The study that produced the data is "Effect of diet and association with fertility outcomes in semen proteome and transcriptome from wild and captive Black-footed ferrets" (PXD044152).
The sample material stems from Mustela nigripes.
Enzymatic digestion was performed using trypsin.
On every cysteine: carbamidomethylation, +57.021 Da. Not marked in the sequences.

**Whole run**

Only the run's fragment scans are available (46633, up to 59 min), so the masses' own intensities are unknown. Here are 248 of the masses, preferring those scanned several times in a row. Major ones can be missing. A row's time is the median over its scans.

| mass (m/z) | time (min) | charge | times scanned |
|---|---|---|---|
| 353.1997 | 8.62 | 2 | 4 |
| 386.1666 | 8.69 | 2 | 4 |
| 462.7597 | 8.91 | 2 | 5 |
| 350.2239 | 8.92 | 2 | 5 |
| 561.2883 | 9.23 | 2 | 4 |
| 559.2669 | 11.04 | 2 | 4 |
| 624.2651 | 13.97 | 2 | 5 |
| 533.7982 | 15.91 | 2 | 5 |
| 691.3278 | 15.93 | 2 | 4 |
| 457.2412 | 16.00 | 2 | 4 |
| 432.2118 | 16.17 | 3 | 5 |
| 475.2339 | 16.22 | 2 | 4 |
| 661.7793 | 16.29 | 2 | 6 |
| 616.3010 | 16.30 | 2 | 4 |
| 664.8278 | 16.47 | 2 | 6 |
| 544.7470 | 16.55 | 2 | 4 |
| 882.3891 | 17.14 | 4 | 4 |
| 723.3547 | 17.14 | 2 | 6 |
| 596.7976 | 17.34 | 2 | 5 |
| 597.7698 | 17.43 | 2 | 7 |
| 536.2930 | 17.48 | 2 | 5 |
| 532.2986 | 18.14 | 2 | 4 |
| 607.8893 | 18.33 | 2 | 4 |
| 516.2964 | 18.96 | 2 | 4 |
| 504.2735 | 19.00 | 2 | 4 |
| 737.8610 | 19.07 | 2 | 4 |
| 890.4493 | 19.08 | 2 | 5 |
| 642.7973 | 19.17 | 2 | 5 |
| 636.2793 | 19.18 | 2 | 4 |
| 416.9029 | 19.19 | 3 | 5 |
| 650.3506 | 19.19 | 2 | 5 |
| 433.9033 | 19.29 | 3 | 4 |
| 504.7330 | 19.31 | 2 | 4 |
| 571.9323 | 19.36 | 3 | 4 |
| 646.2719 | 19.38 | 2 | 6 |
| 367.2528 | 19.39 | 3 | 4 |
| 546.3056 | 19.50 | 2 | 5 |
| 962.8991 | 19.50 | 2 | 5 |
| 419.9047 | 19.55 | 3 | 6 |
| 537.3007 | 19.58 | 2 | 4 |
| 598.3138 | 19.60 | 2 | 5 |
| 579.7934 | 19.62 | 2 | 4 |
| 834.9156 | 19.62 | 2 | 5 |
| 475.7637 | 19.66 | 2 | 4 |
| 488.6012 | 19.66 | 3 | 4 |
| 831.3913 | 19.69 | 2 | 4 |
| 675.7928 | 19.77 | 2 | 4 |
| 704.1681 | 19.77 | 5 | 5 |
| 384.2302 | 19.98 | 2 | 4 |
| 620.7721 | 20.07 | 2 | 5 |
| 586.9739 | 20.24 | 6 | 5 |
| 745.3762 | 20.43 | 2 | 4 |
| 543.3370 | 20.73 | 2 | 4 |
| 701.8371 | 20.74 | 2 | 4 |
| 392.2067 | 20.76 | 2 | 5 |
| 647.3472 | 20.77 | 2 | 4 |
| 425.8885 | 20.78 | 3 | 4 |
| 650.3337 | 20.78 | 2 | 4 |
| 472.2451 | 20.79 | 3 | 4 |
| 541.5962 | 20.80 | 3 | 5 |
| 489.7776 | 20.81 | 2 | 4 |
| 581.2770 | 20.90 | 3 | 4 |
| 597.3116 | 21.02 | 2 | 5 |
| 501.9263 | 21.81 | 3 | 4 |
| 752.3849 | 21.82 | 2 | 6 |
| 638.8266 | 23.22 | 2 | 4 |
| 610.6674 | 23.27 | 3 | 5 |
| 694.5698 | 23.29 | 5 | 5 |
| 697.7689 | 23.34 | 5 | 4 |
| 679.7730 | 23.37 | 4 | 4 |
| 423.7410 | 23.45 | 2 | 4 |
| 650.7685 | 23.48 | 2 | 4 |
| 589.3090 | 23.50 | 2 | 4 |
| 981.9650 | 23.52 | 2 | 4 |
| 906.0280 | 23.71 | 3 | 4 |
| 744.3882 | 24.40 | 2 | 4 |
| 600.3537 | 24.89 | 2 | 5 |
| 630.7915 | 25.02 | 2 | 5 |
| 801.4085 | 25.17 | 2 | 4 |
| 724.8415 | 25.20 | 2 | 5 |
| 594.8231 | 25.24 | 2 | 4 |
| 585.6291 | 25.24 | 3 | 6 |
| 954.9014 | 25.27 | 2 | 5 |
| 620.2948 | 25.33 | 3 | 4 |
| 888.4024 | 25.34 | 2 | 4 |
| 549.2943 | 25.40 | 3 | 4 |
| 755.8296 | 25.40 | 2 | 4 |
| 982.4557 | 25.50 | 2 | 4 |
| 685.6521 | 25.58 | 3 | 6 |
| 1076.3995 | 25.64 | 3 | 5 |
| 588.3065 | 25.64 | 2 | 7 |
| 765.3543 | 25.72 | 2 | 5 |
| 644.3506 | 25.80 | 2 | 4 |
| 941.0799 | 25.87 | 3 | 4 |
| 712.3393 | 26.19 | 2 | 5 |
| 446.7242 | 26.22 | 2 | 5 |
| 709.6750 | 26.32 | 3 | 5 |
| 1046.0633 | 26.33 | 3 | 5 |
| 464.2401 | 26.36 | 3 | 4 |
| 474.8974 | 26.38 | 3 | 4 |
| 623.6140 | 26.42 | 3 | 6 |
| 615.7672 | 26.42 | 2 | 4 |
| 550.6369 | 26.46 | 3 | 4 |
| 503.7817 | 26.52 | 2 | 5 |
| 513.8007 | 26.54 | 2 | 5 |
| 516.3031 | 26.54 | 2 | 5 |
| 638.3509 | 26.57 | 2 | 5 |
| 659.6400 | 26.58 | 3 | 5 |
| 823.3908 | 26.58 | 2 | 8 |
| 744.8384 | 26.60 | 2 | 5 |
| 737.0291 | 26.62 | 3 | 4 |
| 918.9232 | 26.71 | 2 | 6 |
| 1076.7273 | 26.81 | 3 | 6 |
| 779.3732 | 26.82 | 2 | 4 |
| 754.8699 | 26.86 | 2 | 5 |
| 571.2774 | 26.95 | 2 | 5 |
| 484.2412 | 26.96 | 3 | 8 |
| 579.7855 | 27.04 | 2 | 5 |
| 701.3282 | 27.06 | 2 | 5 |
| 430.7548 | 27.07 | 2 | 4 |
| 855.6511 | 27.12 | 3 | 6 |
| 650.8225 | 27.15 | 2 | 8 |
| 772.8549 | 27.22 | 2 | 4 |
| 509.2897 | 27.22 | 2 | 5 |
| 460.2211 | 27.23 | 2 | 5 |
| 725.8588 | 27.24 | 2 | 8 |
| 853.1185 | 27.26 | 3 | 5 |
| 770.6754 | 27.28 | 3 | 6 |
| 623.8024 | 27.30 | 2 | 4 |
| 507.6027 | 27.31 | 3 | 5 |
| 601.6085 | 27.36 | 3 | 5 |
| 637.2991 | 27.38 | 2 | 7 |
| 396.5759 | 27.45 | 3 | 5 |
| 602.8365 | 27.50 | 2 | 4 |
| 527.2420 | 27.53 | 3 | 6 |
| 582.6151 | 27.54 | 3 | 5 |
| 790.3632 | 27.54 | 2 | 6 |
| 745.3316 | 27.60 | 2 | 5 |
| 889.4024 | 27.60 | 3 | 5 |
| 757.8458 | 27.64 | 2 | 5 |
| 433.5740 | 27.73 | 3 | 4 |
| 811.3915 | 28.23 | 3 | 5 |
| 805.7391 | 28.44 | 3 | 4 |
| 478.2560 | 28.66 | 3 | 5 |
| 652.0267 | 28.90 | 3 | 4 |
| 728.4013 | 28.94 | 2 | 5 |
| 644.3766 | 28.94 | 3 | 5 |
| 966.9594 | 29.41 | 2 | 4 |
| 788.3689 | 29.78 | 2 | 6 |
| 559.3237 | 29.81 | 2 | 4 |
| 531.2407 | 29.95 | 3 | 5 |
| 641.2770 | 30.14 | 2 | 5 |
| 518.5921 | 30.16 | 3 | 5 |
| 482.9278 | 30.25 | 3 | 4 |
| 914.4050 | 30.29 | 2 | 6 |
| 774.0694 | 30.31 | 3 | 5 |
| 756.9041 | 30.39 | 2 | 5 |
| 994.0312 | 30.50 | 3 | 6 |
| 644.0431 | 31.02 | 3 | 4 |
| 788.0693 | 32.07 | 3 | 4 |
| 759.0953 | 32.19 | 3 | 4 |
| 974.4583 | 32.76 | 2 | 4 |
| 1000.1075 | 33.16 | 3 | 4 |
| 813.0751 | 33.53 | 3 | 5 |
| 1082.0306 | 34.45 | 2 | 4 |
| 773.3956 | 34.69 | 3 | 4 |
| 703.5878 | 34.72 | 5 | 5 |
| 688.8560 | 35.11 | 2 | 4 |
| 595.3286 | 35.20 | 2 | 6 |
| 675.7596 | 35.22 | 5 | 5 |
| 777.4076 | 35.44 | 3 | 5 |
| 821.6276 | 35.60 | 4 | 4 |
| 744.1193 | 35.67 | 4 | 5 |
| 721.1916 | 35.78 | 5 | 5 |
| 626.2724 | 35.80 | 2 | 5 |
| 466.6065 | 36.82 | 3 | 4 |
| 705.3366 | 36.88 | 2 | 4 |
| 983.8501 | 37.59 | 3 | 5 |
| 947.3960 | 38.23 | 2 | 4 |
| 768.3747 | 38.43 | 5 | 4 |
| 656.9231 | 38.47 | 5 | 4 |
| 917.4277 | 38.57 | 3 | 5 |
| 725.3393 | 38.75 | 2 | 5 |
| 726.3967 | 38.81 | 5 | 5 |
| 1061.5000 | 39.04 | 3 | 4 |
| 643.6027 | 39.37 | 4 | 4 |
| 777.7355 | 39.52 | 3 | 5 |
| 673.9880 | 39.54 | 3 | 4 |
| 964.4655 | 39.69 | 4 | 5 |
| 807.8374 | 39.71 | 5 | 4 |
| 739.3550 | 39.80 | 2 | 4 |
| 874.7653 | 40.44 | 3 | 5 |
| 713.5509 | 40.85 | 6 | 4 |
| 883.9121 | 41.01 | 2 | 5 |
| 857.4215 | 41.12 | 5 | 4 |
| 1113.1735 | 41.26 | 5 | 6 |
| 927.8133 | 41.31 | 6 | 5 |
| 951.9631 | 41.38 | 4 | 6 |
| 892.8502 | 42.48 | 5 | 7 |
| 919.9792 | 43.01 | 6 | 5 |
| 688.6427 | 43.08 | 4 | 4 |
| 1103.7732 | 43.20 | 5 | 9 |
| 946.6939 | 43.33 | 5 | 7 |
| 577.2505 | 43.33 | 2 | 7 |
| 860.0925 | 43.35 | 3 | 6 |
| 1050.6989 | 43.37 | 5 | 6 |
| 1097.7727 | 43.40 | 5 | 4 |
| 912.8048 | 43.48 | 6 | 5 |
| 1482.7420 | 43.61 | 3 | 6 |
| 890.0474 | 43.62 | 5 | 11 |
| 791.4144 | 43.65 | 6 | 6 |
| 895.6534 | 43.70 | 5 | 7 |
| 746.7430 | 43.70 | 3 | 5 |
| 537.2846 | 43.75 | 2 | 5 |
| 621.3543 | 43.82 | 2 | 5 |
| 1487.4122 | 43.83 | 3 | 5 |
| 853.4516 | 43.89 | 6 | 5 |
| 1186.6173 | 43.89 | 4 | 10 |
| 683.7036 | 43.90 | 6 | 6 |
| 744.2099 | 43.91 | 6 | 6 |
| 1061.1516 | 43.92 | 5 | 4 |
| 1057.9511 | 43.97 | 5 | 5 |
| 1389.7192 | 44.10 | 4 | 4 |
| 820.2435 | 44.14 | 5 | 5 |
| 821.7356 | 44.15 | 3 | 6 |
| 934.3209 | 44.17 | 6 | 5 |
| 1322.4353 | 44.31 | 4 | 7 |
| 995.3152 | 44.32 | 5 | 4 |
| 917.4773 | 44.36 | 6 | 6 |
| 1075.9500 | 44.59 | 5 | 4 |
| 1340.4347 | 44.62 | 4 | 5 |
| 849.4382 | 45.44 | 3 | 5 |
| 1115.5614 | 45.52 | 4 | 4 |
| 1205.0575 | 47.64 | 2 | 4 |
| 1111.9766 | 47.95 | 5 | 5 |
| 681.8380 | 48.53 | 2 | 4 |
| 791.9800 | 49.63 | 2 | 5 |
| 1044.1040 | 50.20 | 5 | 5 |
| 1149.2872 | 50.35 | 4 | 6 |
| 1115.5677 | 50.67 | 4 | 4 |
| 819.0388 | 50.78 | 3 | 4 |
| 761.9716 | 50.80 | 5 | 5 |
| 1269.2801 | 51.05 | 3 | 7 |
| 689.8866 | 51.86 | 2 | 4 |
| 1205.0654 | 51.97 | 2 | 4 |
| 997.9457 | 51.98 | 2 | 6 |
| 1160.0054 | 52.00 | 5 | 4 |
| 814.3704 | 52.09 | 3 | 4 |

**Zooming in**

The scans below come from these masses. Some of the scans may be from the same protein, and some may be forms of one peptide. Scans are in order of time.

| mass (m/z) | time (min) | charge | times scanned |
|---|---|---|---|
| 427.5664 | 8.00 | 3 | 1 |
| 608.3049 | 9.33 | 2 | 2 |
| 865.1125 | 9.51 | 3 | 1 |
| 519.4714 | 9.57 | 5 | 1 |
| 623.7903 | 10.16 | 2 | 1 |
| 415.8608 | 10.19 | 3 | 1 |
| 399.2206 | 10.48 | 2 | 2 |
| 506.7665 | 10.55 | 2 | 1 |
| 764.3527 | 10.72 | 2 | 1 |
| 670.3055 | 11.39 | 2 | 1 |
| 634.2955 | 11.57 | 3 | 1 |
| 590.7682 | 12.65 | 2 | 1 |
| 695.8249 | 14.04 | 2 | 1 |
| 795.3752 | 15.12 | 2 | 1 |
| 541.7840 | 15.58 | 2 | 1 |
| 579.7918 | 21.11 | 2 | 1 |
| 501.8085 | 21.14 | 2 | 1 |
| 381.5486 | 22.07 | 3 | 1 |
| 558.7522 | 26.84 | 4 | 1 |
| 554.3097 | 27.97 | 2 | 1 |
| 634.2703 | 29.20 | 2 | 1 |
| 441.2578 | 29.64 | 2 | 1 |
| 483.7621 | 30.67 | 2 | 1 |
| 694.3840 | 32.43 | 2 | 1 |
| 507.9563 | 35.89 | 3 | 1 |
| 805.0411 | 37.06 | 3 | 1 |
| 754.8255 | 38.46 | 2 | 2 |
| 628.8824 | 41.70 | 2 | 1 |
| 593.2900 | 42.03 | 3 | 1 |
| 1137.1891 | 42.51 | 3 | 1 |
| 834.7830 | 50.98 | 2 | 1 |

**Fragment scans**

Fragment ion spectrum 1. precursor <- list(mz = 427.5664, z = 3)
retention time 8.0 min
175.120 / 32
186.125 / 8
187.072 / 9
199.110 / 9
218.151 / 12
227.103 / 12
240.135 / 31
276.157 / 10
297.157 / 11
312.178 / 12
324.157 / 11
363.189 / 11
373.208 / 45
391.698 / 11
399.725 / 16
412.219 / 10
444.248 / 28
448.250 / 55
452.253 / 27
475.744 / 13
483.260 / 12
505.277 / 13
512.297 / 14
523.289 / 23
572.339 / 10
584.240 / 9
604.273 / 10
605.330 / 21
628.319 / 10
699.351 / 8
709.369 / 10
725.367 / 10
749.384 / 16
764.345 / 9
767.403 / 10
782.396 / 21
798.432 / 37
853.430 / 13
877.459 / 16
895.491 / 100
Fragment matches: int. GE 187.072 | int. PE-CO 199.110 | int. PE 227.103 | y2 276.157 | int. PPE 324.157 | y3 373.208 | y7^2 399.725 | int. GEKP 412.219 | y4 444.248 | y8^2 448.250 | int. EKPP 452.253 | b5 483.260 | y9^2 512.297 | int. PPEKA 523.289 | y5 572.339 | y11^2 605.330 | y7 798.432 | y8 895.491
Leading candidate: AGEKPPEKAPEK (confidence 99%)
Protein: CKLF like MARVEL transmembrane domain containing 2 (CMTM2, M3Y108, Mustela putorius)

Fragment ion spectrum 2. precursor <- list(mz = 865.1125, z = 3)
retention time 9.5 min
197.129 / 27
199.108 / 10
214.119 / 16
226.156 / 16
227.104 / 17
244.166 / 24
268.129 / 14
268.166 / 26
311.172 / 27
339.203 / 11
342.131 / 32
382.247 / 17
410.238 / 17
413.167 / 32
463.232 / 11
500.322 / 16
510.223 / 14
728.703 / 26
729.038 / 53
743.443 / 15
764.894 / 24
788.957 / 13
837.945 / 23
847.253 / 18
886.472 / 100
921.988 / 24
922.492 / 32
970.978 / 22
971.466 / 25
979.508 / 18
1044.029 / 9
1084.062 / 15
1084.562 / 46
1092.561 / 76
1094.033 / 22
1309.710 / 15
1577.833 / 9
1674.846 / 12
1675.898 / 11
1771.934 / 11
Fragment matches: int. PV 197.129 | int. PE-CO 199.108 | b3 214.119 | y2-H2O 226.156 | int. PE 227.104 | y2 244.166 | int. APV 268.166 | b4 311.172 | int. AAPV 339.203 | int. PED 342.131 | a5 382.247 | b5 410.238 | int. PEDA 413.167 | int. PPPGN 463.232 | y4 500.322 | int. PEDAP 510.223 | y6 743.443 | y15^2 837.945 | y16^2 886.472 | y17^2 921.988 | y17^2 iso1 922.492 | y18-NH3^2 970.978 | y18^2 979.508 | y19^2 1044.029 | y9 1084.562 | y20^2 1092.561 | y11 1309.710 | y14 1577.833 | y16 1771.934
Leading candidate: AAAPVPEDAPPPGNPKPEDKDQKPK (confidence 99%)
Protein: CKLF like MARVEL transmembrane domain containing 2 (CMTM2, M3Y108, Mustela putorius)

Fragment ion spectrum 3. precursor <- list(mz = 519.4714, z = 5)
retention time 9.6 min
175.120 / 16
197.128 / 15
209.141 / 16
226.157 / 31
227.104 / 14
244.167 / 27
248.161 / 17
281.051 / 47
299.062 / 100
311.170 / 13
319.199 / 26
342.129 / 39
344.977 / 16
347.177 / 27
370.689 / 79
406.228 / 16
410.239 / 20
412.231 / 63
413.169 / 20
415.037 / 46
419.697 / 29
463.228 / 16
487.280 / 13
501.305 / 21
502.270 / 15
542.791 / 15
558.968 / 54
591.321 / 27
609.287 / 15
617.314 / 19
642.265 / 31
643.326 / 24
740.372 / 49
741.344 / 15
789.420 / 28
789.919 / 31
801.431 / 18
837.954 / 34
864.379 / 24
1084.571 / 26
Same neutral mass as scan 2, at another charge and at about the same time. The peaks in common include scan 2's b4, b5, y2, y9 and y15^2.
Fragment matches: y2-H2O 226.157 | y2 244.167 | b4 311.170 | int. PED 342.129 | b5 410.239 | int. PEDA 413.169 | y9^2 542.791 | y15^3 558.968 | y16^3 591.321 | y14^2 789.420 | y14^2 iso1 789.919 | y15^2 837.954 | y9 1084.571
Leading candidate: AAAPVPEDAPPPGNPKPEDKDQKPK (confidence 90%)
Protein: CKLF like MARVEL transmembrane domain containing 2 (CMTM2, M3Y108, Mustela putorius)

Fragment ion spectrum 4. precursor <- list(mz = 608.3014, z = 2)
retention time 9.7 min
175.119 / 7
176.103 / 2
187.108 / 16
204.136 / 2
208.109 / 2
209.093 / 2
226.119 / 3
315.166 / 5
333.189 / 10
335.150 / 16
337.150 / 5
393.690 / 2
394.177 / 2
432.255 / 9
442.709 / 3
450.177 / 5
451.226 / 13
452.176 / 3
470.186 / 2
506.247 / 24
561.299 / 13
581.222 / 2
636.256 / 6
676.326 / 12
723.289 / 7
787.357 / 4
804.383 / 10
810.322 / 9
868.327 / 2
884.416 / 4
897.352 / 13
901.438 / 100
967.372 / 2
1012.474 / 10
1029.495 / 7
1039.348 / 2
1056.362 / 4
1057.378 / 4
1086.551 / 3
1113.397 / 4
Fragment matches: y1 175.119 | b2 187.108 | int. QP 226.119 | b3 315.166 | y3 333.189 | y7-H2O^2 393.690 | y4 432.255 | y8-NH3^2 442.709 | y8^2 451.226 | int. PQDE 470.186 | y9-H2O^2 506.247 | y5 561.299 | y6 676.326 | y7-NH3 787.357 | y7 804.383 | y8-NH3 884.416 | y8 901.438 | y9-NH3 1012.474 | y9 1029.495
Leading candidate: SVQPQDEVGTR (confidence 99%)
Protein: CKLF like MARVEL transmembrane domain containing 2 (CMTM2, M3Y108, Mustela putorius)

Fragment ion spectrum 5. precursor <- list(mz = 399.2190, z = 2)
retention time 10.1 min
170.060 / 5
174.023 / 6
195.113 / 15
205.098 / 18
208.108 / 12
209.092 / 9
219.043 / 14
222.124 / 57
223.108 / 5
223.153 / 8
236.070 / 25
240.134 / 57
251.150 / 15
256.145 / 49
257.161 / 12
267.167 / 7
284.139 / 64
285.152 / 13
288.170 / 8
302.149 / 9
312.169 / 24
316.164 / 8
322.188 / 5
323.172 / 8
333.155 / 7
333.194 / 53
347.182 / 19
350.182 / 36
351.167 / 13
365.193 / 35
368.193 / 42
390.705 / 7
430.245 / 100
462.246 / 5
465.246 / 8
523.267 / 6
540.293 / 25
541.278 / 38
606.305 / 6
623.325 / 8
Fragment matches: no ion series assigned
Leading candidate: no confident match

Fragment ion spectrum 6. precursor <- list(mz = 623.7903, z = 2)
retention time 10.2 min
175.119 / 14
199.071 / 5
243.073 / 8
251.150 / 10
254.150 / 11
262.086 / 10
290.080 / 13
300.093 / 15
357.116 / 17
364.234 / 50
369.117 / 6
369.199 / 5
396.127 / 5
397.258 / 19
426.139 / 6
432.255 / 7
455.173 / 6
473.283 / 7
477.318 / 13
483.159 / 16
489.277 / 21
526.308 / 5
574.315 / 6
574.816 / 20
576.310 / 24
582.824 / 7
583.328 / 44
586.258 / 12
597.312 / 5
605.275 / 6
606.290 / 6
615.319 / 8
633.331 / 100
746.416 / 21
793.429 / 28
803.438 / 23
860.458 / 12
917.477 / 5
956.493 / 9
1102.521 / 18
Fragment matches: y1 175.119 | a2 262.086 | b2 290.080 | y3 369.199 | y5 597.312 | y7 793.429 | y8 956.493
Leading candidate: CEYPVVEHGR with an M+1 precursor (confidence 85%)
Protein: Membrane cofactor protein (LOC123393818, A0A8U0V7Q1, Mustela putorius)

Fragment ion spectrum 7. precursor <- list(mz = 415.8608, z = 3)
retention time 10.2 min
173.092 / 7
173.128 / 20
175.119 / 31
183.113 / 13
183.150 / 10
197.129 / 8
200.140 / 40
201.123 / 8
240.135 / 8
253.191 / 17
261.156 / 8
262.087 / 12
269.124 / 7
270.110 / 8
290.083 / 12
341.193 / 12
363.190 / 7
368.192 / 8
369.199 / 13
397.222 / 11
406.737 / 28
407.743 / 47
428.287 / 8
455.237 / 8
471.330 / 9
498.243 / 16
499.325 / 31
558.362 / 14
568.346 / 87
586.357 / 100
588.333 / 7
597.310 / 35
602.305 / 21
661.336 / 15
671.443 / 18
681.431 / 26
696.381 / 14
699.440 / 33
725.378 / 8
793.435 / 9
Fragment matches: y1 175.119 | a2 262.087 | b2 290.083 | y3 369.199 | y7^2 397.222 | y4 498.243 | y5 597.310 | y6 696.381 | y7 793.435
Leading candidate: CEYPVVEHGR (confidence 99%)
Protein: Membrane cofactor protein (LOC123393818, A0A8U0V7Q1, Mustela putorius)

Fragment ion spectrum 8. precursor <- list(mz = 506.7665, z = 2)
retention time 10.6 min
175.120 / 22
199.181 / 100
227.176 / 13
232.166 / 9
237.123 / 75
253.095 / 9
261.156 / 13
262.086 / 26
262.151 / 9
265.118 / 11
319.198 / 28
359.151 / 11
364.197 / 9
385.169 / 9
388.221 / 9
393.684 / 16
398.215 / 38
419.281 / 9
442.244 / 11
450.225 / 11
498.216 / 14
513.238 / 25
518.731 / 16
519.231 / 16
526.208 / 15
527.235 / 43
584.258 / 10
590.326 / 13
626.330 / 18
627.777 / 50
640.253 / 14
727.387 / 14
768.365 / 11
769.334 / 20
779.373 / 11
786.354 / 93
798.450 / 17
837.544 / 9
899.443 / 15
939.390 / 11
Fragment matches: a2 199.181 | b2 227.176 | int. DH 253.095 | y2 261.156 | y6-NH3^2 385.169 | y6^2 393.684 | y3 398.215 | y7^2 450.225 | y4 513.238 | int. CIDH 526.208 | y5 626.330 | y6-NH3 769.334 | y6 786.354 | y7 899.443
Leading candidate: LICIDHNK (confidence 99%)
Protein: Membrane cofactor protein (LOC123393818, A0A8U0V7Q1, Mustela putorius)

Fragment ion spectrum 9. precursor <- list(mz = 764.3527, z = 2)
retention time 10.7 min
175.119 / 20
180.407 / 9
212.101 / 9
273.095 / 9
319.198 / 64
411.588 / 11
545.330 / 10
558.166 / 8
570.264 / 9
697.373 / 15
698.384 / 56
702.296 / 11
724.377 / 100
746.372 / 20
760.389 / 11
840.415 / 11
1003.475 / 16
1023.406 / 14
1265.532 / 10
Fragment matches: no ion series assigned
Leading candidate: unidentified

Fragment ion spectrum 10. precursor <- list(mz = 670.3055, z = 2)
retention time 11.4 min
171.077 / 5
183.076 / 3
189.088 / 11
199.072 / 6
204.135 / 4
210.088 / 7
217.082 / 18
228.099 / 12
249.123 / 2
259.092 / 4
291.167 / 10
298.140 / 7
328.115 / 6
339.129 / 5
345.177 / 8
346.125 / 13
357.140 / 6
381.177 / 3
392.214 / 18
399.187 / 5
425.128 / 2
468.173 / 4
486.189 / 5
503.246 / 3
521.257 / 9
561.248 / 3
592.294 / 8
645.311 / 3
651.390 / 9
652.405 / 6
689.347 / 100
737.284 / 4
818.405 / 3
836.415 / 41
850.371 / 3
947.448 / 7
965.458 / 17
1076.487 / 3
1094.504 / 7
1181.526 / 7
Fragment matches: int. TS-H2O 171.077 | int. TS 189.088 | int. SE-H2O 199.072 | y2 204.135 | int. SE 217.082 | b3-H2O 228.099 | int. EE 259.092 | y3 291.167 | int. PAE 298.140 | int. SEE-H2O 328.115 | y7^2 345.177 | int. SEE 346.125 | b4-H2O 357.140 | y4 392.214 | int. PAET 399.187 | b5-H2O 486.189 | y5-H2O 503.246 | y5 521.257 | y6 592.294 | y7 689.347 | y8-H2O 818.405 | y8 836.415 | y9-H2O 947.448 | y9 965.458 | y10-H2O 1076.487 | y10 1094.504 | y11 1181.526
Leading candidate: GTSEEFPAETSGK (confidence 99%)
Protein: Equatorin (EQTN, A0A8U0SZC7, Mustela putorius)

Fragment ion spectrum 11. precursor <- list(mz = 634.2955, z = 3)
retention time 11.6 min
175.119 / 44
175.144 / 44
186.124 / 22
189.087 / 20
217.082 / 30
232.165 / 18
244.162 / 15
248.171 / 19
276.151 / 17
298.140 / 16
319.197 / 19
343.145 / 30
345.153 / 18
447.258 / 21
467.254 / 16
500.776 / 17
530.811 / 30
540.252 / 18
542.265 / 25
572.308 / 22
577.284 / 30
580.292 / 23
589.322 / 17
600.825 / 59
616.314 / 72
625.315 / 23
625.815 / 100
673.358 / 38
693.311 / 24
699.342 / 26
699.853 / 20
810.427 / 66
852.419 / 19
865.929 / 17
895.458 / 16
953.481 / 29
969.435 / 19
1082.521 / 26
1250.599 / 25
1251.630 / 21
Against scan 10, the neutral mass is about 561.27 Da heavier. Moved by the same mass, divided by the ion's charge: scan 10's y3 to 852.419 (y7 here), y4 to 953.481 (y8 here), y5 to 1082.521 (y9 here), y7 to 1250.599 (y11 here), y7^2 to 625.815 (y11^2 here).
Fragment matches: y1 175.119 | int. PAE 298.140 | y10^2 577.284 | y4 580.292 | y11^2 625.815 | y12^2 699.342 | y7 852.419 | y8 953.481 | y9 1082.521 | y11 1250.599
Leading candidate: GTSEEFPAETSGKYNQR (confidence 99%)
Protein: Equatorin (EQTN, A0A8U0SZC7, Mustela putorius)

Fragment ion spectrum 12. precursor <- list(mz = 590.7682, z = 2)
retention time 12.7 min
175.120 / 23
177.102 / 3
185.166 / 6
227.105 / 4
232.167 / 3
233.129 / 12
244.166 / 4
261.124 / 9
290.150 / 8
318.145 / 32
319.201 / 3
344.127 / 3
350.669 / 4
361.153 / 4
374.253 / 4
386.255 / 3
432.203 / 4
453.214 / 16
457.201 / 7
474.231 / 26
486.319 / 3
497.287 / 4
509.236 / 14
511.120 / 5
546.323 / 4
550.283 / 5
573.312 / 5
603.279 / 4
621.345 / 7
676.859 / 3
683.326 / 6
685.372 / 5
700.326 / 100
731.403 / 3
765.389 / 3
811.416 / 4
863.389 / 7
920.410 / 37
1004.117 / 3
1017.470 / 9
Fragment matches: y1 175.120 | int. PE 227.105 | a2 233.129 | b2 261.124 | y2 290.150 | b3 318.145 | y6^2 350.669 | y7^2 432.203 | y4-NH3 457.201 | y4 474.231 | y9^2 509.236 | y5 603.279 | y6 700.326 | y7 863.389 | y8 920.410 | y9 1017.470
Leading candidate: YPGYPEPSDR (confidence 99%)
Protein: Membrane cofactor protein (LOC123393818, A0A8U0V7Q1, Mustela putorius)

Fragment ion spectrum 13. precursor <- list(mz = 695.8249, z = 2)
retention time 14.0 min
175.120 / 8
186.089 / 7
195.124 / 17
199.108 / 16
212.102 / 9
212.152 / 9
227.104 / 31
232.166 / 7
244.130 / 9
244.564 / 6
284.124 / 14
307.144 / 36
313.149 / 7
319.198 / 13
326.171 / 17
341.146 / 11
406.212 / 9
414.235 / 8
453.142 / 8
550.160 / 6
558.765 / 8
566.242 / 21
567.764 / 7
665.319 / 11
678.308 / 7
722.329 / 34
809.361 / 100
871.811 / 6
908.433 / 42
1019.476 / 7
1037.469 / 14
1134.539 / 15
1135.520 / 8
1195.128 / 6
Fragment matches: int. AGG 186.089 | int. PE-CO 199.108 | int. GGP 212.102 | int. PE 227.104 | int. VSG 244.130 | int. GPE 284.124 | y2 307.144 | int. PEV 326.171 | int. GGPE 341.146 | y3 406.212 | y10-H2O^2 558.765 | y4 566.242 | y10^2 567.764 | y5 665.319 | y6 722.329 | y7 809.361 | y8 908.433 | y9-H2O 1019.476 | y9 1037.469 | y10 1134.539
Leading candidate: AAGGPEVSGVCVCK (confidence 99%)
Protein: Insulin-like growth factor-binding protein 7 (IGFBP7, A0A8U0TA50, Mustela putorius)

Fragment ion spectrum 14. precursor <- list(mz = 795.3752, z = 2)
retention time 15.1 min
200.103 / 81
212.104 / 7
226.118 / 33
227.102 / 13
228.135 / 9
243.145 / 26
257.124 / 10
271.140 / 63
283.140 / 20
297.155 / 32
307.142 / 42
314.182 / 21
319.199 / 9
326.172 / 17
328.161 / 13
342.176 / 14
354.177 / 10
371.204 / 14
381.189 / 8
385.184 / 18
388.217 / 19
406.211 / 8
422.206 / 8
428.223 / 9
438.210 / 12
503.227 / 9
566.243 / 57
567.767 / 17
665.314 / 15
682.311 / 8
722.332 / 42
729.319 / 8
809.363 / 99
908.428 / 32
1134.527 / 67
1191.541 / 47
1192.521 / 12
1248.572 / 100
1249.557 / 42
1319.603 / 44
Relative to scan 13, the neutral mass is about 199.10 Da heavier. Recurring here: scan 13's y3, y4, y5, y6, y7, y8, y10 and y10^2.
Fragment matches: b3 200.103 | int. GGP 212.104 | int. PE 227.102 | a4 243.145 | int. AAGG 257.124 | b4 271.140 | int. AGGP 283.140 | y2 307.142 | a5 314.182 | int. PEV 326.172 | b5 342.176 | b6-H2O 381.189 | y3 406.211 | b7-H2O 438.210 | y4 566.243 | y10^2 567.767 | y5 665.314 | b9 682.311 | y6 722.332 | y7 809.363 | y8 908.428 | y10 1134.527 | y11 1191.541 | y12 1248.572 | y13 1319.603
Leading candidate: AGAAAGGPEVSGVCVCK (confidence 99%)
Protein: Insulin-like growth factor-binding protein 7 (IGFBP7, A0A8U0TA50, Mustela putorius)

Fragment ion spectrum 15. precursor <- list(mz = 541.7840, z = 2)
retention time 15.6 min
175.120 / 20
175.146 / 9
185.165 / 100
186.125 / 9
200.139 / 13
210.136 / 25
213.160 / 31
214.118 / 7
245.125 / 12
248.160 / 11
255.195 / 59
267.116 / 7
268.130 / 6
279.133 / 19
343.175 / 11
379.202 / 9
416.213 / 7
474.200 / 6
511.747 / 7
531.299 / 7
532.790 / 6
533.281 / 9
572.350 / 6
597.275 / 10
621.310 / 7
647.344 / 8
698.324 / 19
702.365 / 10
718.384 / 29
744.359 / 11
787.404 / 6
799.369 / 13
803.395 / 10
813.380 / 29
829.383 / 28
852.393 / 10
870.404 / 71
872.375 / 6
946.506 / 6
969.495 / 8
Fragment matches: a2 185.165 | b2 213.160 | y2 248.160 | y3 379.202 | y5 597.275 | y6 698.324 | y7 799.369 | y8-H2O 852.393 | y8 870.404
Leading candidate: LVATTSMMTK (confidence 95%)
Protein: Testis-expressed protein 50 (TEX50, A0A8U0NWP1, Mustela putorius)

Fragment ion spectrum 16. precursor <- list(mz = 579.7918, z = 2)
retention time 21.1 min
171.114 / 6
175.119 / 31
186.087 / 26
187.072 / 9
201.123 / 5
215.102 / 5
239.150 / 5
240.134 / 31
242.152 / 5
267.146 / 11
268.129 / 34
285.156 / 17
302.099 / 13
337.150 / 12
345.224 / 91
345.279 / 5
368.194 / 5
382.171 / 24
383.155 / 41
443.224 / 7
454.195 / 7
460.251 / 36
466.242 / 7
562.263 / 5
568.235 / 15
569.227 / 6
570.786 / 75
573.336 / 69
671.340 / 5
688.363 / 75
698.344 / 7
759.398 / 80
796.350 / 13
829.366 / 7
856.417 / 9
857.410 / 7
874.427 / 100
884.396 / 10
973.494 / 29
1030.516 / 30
Fragment matches: no ion series assigned
Leading candidate: unidentified

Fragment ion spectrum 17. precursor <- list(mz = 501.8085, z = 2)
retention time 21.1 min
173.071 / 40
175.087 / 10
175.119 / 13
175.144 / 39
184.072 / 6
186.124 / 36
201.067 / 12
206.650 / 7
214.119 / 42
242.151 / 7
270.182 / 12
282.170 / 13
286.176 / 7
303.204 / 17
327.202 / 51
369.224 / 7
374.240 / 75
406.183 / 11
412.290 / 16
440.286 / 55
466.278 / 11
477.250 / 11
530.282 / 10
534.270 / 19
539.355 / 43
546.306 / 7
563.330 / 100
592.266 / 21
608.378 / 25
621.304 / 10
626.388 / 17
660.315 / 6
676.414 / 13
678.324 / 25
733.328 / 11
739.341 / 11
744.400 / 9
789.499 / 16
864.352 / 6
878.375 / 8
Fragment matches: y1 175.119 | a2 186.124 | b2 214.119 | y5^2 282.170 | b3 327.202 | y3 369.224 | a4 412.290 | b4 440.286 | y4 466.278 | y5-NH3 546.306 | y5 563.330 | y6 676.414 | y7 789.499
Leading candidate: NVLIPPPPR (confidence 99%)
Protein: CKLF like MARVEL transmembrane domain containing 2 (CMTM2, M3Y108, Mustela putorius)

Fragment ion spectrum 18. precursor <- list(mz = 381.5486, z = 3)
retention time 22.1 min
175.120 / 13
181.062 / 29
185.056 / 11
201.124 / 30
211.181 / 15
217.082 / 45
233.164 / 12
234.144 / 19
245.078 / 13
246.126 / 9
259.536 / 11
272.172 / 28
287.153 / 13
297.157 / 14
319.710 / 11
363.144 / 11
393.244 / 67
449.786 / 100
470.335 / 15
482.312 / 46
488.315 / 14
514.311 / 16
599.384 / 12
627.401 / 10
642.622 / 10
Fragment matches: y1 175.120 | a2 217.082 | b2 245.078 | y2 272.172 | y5^2 319.710 | y6^2 393.244 | y7^2 449.786 | y4 482.312 | y8^2 514.311
Leading candidate: DELFRPIPR (confidence 99%)
Protein: Equatorin (EQTN, A0A8U0SZC7, Mustela putorius)

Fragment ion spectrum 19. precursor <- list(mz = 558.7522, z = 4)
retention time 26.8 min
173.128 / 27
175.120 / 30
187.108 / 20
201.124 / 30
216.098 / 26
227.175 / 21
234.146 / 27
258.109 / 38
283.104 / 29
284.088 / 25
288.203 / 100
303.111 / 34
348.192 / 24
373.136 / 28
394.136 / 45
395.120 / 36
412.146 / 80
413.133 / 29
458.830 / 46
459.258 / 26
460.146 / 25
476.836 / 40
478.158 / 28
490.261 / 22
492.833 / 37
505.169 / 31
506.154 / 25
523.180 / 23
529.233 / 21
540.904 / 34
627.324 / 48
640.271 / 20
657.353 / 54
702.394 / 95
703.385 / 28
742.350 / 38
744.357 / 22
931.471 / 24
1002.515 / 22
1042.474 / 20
Fragment matches: y1 175.120 | b2 216.098 | y2 288.203 | y4 490.261 | y5 627.324 | y6 742.350 | y8 1042.474
Leading candidate: SQQERDPWYNWDHSDLR (confidence 90%)
Protein: NADH dehydrogenase [ubiquinone] 1 beta subcomplex subunit 8, mitochondrial (NDUFB8, M3YZU4, Mustela putorius)

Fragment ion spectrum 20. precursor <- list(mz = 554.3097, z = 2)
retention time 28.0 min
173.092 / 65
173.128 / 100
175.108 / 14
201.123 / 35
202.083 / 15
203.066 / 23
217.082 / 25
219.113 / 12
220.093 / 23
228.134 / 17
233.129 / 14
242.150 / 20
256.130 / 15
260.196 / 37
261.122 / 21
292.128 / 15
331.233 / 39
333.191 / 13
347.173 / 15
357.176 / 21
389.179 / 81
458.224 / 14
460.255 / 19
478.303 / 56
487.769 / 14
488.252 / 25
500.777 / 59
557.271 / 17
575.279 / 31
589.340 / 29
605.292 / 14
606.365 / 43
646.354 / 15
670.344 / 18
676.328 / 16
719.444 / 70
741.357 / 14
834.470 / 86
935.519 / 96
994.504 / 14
Fragment matches: b2 173.092 | int. TD 217.082 | int. FA 219.113 | int. LQ 242.150 | b3-H2O 256.130 | y2 260.196 | y3 331.233 | int. QFA 347.173 | int. DLQ 357.176 | int. TDLQ 458.224 | int. LQFA 460.255 | y4 478.303 | y5-NH3 589.340 | y5 606.365 | y6 719.444 | y7 834.470 | y8 935.519
Leading candidate: ATTDLQFALK (confidence 90%)
Protein: Equatorin (EQTN, A0A8U0SZC7, Mustela putorius)

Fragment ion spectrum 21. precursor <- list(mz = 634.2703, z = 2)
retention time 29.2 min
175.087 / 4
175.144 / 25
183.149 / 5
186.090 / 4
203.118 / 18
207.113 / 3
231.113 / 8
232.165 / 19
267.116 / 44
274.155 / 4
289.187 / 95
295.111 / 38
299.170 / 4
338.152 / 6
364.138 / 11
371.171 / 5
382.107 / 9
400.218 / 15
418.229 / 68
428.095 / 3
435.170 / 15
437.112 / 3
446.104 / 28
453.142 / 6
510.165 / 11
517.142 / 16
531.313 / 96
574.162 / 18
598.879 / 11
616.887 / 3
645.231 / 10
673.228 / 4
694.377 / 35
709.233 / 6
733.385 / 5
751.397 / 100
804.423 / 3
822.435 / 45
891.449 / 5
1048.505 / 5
Fragment matches: no ion series assigned
Leading candidate: no peptide assigned

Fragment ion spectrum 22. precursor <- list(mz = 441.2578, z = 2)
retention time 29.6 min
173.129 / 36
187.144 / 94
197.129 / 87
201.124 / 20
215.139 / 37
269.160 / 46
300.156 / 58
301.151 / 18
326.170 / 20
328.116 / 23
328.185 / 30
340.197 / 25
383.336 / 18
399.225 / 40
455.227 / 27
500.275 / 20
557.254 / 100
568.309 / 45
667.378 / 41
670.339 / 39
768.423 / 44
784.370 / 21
Fragment matches: int. TV-CO 173.129 | a2 187.144 | b2-H2O 197.129 | int. TV 201.124 | b2 215.139 | y2 269.160 | int. LDA 300.156 | int. VLD 328.185 | y3 340.197 | int. VLDA 399.225 | y4 455.227 | y5 568.309 | y6 667.378 | y7 768.423
Leading candidate: ITVLDAIH (confidence 99%)
Protein: Insulin-like growth factor-binding protein 7 (IGFBP7, A0A8U0TA50, Mustela putorius)

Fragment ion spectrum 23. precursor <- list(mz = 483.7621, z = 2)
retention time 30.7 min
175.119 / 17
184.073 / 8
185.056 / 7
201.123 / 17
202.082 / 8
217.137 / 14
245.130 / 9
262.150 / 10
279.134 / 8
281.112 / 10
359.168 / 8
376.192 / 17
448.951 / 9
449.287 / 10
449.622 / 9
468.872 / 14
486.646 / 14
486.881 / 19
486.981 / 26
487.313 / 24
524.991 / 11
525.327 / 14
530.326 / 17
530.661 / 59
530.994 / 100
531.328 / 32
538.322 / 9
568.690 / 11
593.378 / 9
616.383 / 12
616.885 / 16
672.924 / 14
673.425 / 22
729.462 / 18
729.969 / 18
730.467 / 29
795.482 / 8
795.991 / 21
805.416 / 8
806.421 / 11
Fragment matches: y1 175.119 | y2 262.150 | y4-NH3 359.168 | y4 376.192
Leading candidate: SFRLSGGSR (confidence 55%)

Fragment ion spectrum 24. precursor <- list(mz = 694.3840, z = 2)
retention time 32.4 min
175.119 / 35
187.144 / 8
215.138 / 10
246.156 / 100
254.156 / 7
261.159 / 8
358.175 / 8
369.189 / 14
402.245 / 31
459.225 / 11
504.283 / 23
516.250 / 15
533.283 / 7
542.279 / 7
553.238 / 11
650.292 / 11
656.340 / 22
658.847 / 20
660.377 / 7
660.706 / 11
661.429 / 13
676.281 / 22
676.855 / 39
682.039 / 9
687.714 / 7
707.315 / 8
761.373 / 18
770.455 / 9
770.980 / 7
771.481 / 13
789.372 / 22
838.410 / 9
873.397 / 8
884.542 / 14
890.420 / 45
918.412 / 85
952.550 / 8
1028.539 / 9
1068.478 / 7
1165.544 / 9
Fragment matches: y1 175.119 | y2 246.156 | b2 261.159 | y8 770.455 | y10 1028.539
Leading candidate: FLVEEAALPATAR (confidence 90%)
Protein: Espin (ESPN, M3Y614, Mustela putorius)

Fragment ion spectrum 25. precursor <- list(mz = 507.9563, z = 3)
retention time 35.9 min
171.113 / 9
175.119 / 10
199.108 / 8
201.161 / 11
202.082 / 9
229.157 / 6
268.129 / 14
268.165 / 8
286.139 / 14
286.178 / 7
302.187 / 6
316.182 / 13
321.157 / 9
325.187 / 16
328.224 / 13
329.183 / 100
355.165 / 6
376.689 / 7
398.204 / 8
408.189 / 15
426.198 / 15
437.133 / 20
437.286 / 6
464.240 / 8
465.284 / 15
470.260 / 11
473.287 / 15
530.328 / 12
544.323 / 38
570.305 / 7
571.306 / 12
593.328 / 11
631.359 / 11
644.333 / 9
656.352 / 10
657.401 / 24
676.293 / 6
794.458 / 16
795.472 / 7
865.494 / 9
Fragment matches: y1 175.119 | b3 268.165 | y13^3 470.260 | y4 473.287 | y5 544.323 | y10^2 571.306 | y12^2 656.352 | y6 657.401 | y7 794.458 | y8 865.494
Leading candidate: LPGIFEAHIAGLQR (confidence 99%)
Protein: Keratin, type II cytoskeletal 7 (KRT7, M3Y8C8, Mustela putorius) (or a close relative)

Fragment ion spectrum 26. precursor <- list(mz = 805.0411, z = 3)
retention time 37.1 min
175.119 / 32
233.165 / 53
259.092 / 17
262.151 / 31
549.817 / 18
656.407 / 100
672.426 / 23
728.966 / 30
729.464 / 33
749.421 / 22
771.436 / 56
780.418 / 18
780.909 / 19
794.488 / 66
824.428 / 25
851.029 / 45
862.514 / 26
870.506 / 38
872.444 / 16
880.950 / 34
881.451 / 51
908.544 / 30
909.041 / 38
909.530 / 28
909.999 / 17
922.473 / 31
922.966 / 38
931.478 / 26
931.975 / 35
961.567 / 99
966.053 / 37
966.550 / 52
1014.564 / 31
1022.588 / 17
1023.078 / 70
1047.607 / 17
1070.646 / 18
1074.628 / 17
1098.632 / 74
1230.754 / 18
Fragment matches: y1 175.119 | y6 656.407 | y7 771.436 | y8 870.506 | y9-NH3 966.550
Leading candidate: GDPKEEEEEEEELVDPLATVR (confidence 60%)
Protein: Cytochrome b-c1 complex subunit 6 (LOC101681748, M3YN20, Mustela putorius), if the peptide is right

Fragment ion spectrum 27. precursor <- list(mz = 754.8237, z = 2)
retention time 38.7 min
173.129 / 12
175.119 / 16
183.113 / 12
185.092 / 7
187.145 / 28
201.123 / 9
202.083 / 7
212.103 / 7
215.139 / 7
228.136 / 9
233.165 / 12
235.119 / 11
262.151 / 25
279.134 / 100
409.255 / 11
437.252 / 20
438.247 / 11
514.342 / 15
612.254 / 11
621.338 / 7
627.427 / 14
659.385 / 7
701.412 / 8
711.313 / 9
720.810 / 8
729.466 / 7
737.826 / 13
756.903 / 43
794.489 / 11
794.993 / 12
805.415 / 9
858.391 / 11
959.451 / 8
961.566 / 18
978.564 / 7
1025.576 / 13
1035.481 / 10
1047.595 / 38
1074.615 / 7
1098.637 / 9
Fragment matches: no ion series assigned
Leading candidate: unknown

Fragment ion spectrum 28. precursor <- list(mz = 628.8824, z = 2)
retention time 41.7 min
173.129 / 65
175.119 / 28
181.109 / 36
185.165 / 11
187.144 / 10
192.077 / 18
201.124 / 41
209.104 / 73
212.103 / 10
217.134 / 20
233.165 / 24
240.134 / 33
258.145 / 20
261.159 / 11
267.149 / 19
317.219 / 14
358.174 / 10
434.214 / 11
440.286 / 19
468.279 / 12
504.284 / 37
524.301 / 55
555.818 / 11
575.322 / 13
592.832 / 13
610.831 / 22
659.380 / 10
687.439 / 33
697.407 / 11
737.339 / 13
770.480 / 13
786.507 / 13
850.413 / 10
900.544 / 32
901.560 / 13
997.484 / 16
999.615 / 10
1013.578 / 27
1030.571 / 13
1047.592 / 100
Fragment matches: b3-H2O 240.134 | b3 258.145 | y3 317.219 | y7 687.439 | y8 786.507 | y9 900.544 | y10 999.615
Leading candidate: GSIVNVGSIIGLK (confidence 90%)
Protein: 3-oxoacyl-[acyl-carrier-protein] reductase (CBR4, M3Y8E7, Mustela putorius)

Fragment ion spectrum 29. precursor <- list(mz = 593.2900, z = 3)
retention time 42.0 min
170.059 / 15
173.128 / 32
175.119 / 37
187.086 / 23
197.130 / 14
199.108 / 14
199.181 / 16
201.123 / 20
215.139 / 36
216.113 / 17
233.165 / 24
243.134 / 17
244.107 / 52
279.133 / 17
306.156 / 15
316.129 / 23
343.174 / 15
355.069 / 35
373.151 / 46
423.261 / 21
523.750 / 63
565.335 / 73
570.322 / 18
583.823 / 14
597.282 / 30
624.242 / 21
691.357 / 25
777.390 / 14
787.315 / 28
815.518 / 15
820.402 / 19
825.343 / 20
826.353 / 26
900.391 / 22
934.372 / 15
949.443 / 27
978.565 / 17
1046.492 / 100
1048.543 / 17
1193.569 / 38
Fragment matches: b3 343.174 | int. GWE 373.151 | y3 423.261 | y8^2 523.750 | y9^2 597.282 | int. PEEMH 624.242 | y5 691.357 | y6 820.402 | y7 949.443 | y8 1046.492 | y9 1193.569
Leading candidate: VGWEIFPEEMHYLK (confidence 99%)
Protein: Testis-expressed protein 50 (TEX50, A0A8U0NWP1, Mustela putorius)

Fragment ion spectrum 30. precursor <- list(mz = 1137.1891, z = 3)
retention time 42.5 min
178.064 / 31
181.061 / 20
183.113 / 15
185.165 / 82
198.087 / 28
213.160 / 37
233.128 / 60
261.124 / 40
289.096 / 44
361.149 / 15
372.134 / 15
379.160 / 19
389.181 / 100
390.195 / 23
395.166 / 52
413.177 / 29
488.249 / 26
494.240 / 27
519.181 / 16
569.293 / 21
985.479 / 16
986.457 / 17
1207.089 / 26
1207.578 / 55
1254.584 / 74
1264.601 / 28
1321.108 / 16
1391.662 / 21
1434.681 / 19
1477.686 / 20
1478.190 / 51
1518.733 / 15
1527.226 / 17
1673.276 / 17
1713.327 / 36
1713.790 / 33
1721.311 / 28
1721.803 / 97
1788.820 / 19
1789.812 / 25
Fragment matches: b2 289.096 | b3-H2O 372.134 | b4 519.181 | y5 569.293 | y22^2 1207.089 | y12 1254.584 | y23^2 1264.601 | y13 1391.662 | y16 1788.820 | y16 iso1 1789.812
Leading candidate: CQTEYTVN(deam)PELATLSYFHPSEGISDTSFSK (confidence 60%); or CQTEYTVNPELATLSYFHPSEGISDTSFSK with an M+1 precursor (confidence 30%)
Deamidation and a 13C precursor both add about 1 Da.
Protein: Equatorin (EQTN, A0A8U0SZC7, Mustela putorius)

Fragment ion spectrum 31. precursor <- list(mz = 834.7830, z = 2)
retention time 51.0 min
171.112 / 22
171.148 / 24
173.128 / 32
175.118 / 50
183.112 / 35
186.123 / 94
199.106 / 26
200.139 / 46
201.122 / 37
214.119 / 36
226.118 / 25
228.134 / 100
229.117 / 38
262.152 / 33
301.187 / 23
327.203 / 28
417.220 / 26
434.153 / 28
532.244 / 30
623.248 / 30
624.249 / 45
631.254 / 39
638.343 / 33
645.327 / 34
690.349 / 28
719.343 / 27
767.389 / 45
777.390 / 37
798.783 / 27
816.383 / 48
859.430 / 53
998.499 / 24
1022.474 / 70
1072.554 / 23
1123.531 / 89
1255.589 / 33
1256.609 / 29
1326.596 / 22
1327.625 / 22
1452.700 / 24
Fragment matches: no ion series assigned
Leading candidate: no peptide assigned

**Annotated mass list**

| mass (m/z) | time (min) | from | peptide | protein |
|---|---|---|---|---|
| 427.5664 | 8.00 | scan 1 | AGEKPPEKAPEK | CMTM2 |
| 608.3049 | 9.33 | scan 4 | SVQPQDEVGTR | CMTM2 |
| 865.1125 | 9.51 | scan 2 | AAAPVPEDAPPPGNPKPEDKDQKPK | CMTM2 |
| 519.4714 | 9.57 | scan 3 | AAAPVPEDAPPPGNPKPEDKDQKPK | CMTM2 |
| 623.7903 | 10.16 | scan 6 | CEYPVVEHGR with an M+1 precursor | Membrane cofactor protein (A0A8U0V7Q1) |
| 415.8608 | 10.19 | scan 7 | CEYPVVEHGR | Membrane cofactor protein (A0A8U0V7Q1) |
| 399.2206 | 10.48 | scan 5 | not assigned | - |
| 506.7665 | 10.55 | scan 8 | LICIDHNK | Membrane cofactor protein (A0A8U0V7Q1) |
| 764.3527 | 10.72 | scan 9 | not assigned | - |
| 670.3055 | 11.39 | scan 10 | GTSEEFPAETSGK | EQTN |
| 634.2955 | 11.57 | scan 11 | GTSEEFPAETSGKYNQR | EQTN |
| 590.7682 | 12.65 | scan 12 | YPGYPEPSDR | Membrane cofactor protein (A0A8U0V7Q1) |
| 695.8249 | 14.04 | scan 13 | AAGGPEVSGVCVCK | IGFBP7 |
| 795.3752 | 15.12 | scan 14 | AGAAAGGPEVSGVCVCK | IGFBP7 |
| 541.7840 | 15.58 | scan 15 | LVATTSMMTK | TEX50 |
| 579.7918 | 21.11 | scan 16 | not assigned | - |
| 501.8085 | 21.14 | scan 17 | NVLIPPPPR | CMTM2 |
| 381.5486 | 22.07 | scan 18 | DELFRPIPR | EQTN |
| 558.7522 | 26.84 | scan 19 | SQQERDPWYNWDHSDLR | NDUFB8 |
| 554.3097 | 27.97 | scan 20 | ATTDLQFALK | EQTN |
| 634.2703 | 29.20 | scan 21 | not assigned | - |
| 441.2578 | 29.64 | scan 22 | ITVLDAIH | IGFBP7 |
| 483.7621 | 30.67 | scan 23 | SFRLSGGSR (uncertain) | - |
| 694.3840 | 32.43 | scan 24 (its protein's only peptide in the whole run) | FLVEEAALPATAR | ESPN (rests on one peptide) |
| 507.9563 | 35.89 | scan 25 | LPGIFEAHIAGLQR | KRT7 (or a close relative) |
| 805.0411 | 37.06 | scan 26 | GDPKEEEEEEEELVDPLATVR (uncertain) | Cytochrome b-c1 complex subunit 6 (M3YN20), if the peptide is right |
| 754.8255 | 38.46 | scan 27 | not assigned | - |
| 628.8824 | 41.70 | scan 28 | GSIVNVGSIIGLK | CBR4 |
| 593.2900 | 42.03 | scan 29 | VGWEIFPEEMHYLK | TEX50 |
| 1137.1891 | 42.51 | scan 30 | CQTEYTVN(deam)PELATLSYFHPSEGISDTSFSK (uncertain) | EQTN |
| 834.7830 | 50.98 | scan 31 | not assigned | - |

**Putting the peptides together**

- Scans 1, 2, 3, 4 and 17: 4 peptides of CKLF like MARVEL transmembrane domain containing 2 (CMTM2, M3Y108, Mustela putorius). These scans cover residues 10-34, 39-49, 195-203 and 224-235 of its 245 residues.
- Scans 6, 7, 8 and 12: 3 peptides of Membrane cofactor protein (LOC123393818, A0A8U0V7Q1, Mustela putorius). These scans cover residues 211-218, 231-240 and 303-312 of its 406 residues.
- Scans 10, 11, 18, 20 and 30: 5 peptides of Equatorin (EQTN, A0A8U0SZC7, Mustela putorius). These scans cover residues 82-91, 107-123, 154-162 and 218-247 of its 306 residues.
- Scans 13, 14 and 22: 3 peptides of Insulin-like growth factor-binding protein 7 (IGFBP7, A0A8U0TA50, Mustela putorius). These scans cover residues 98-114 and 263-270 of its 270 residues.
- Scans 15 and 29: 2 peptides of Testis-expressed protein 50 (TEX50, A0A8U0NWP1, Mustela putorius). These scans cover residues 33-46 and 137-146 of its 176 residues.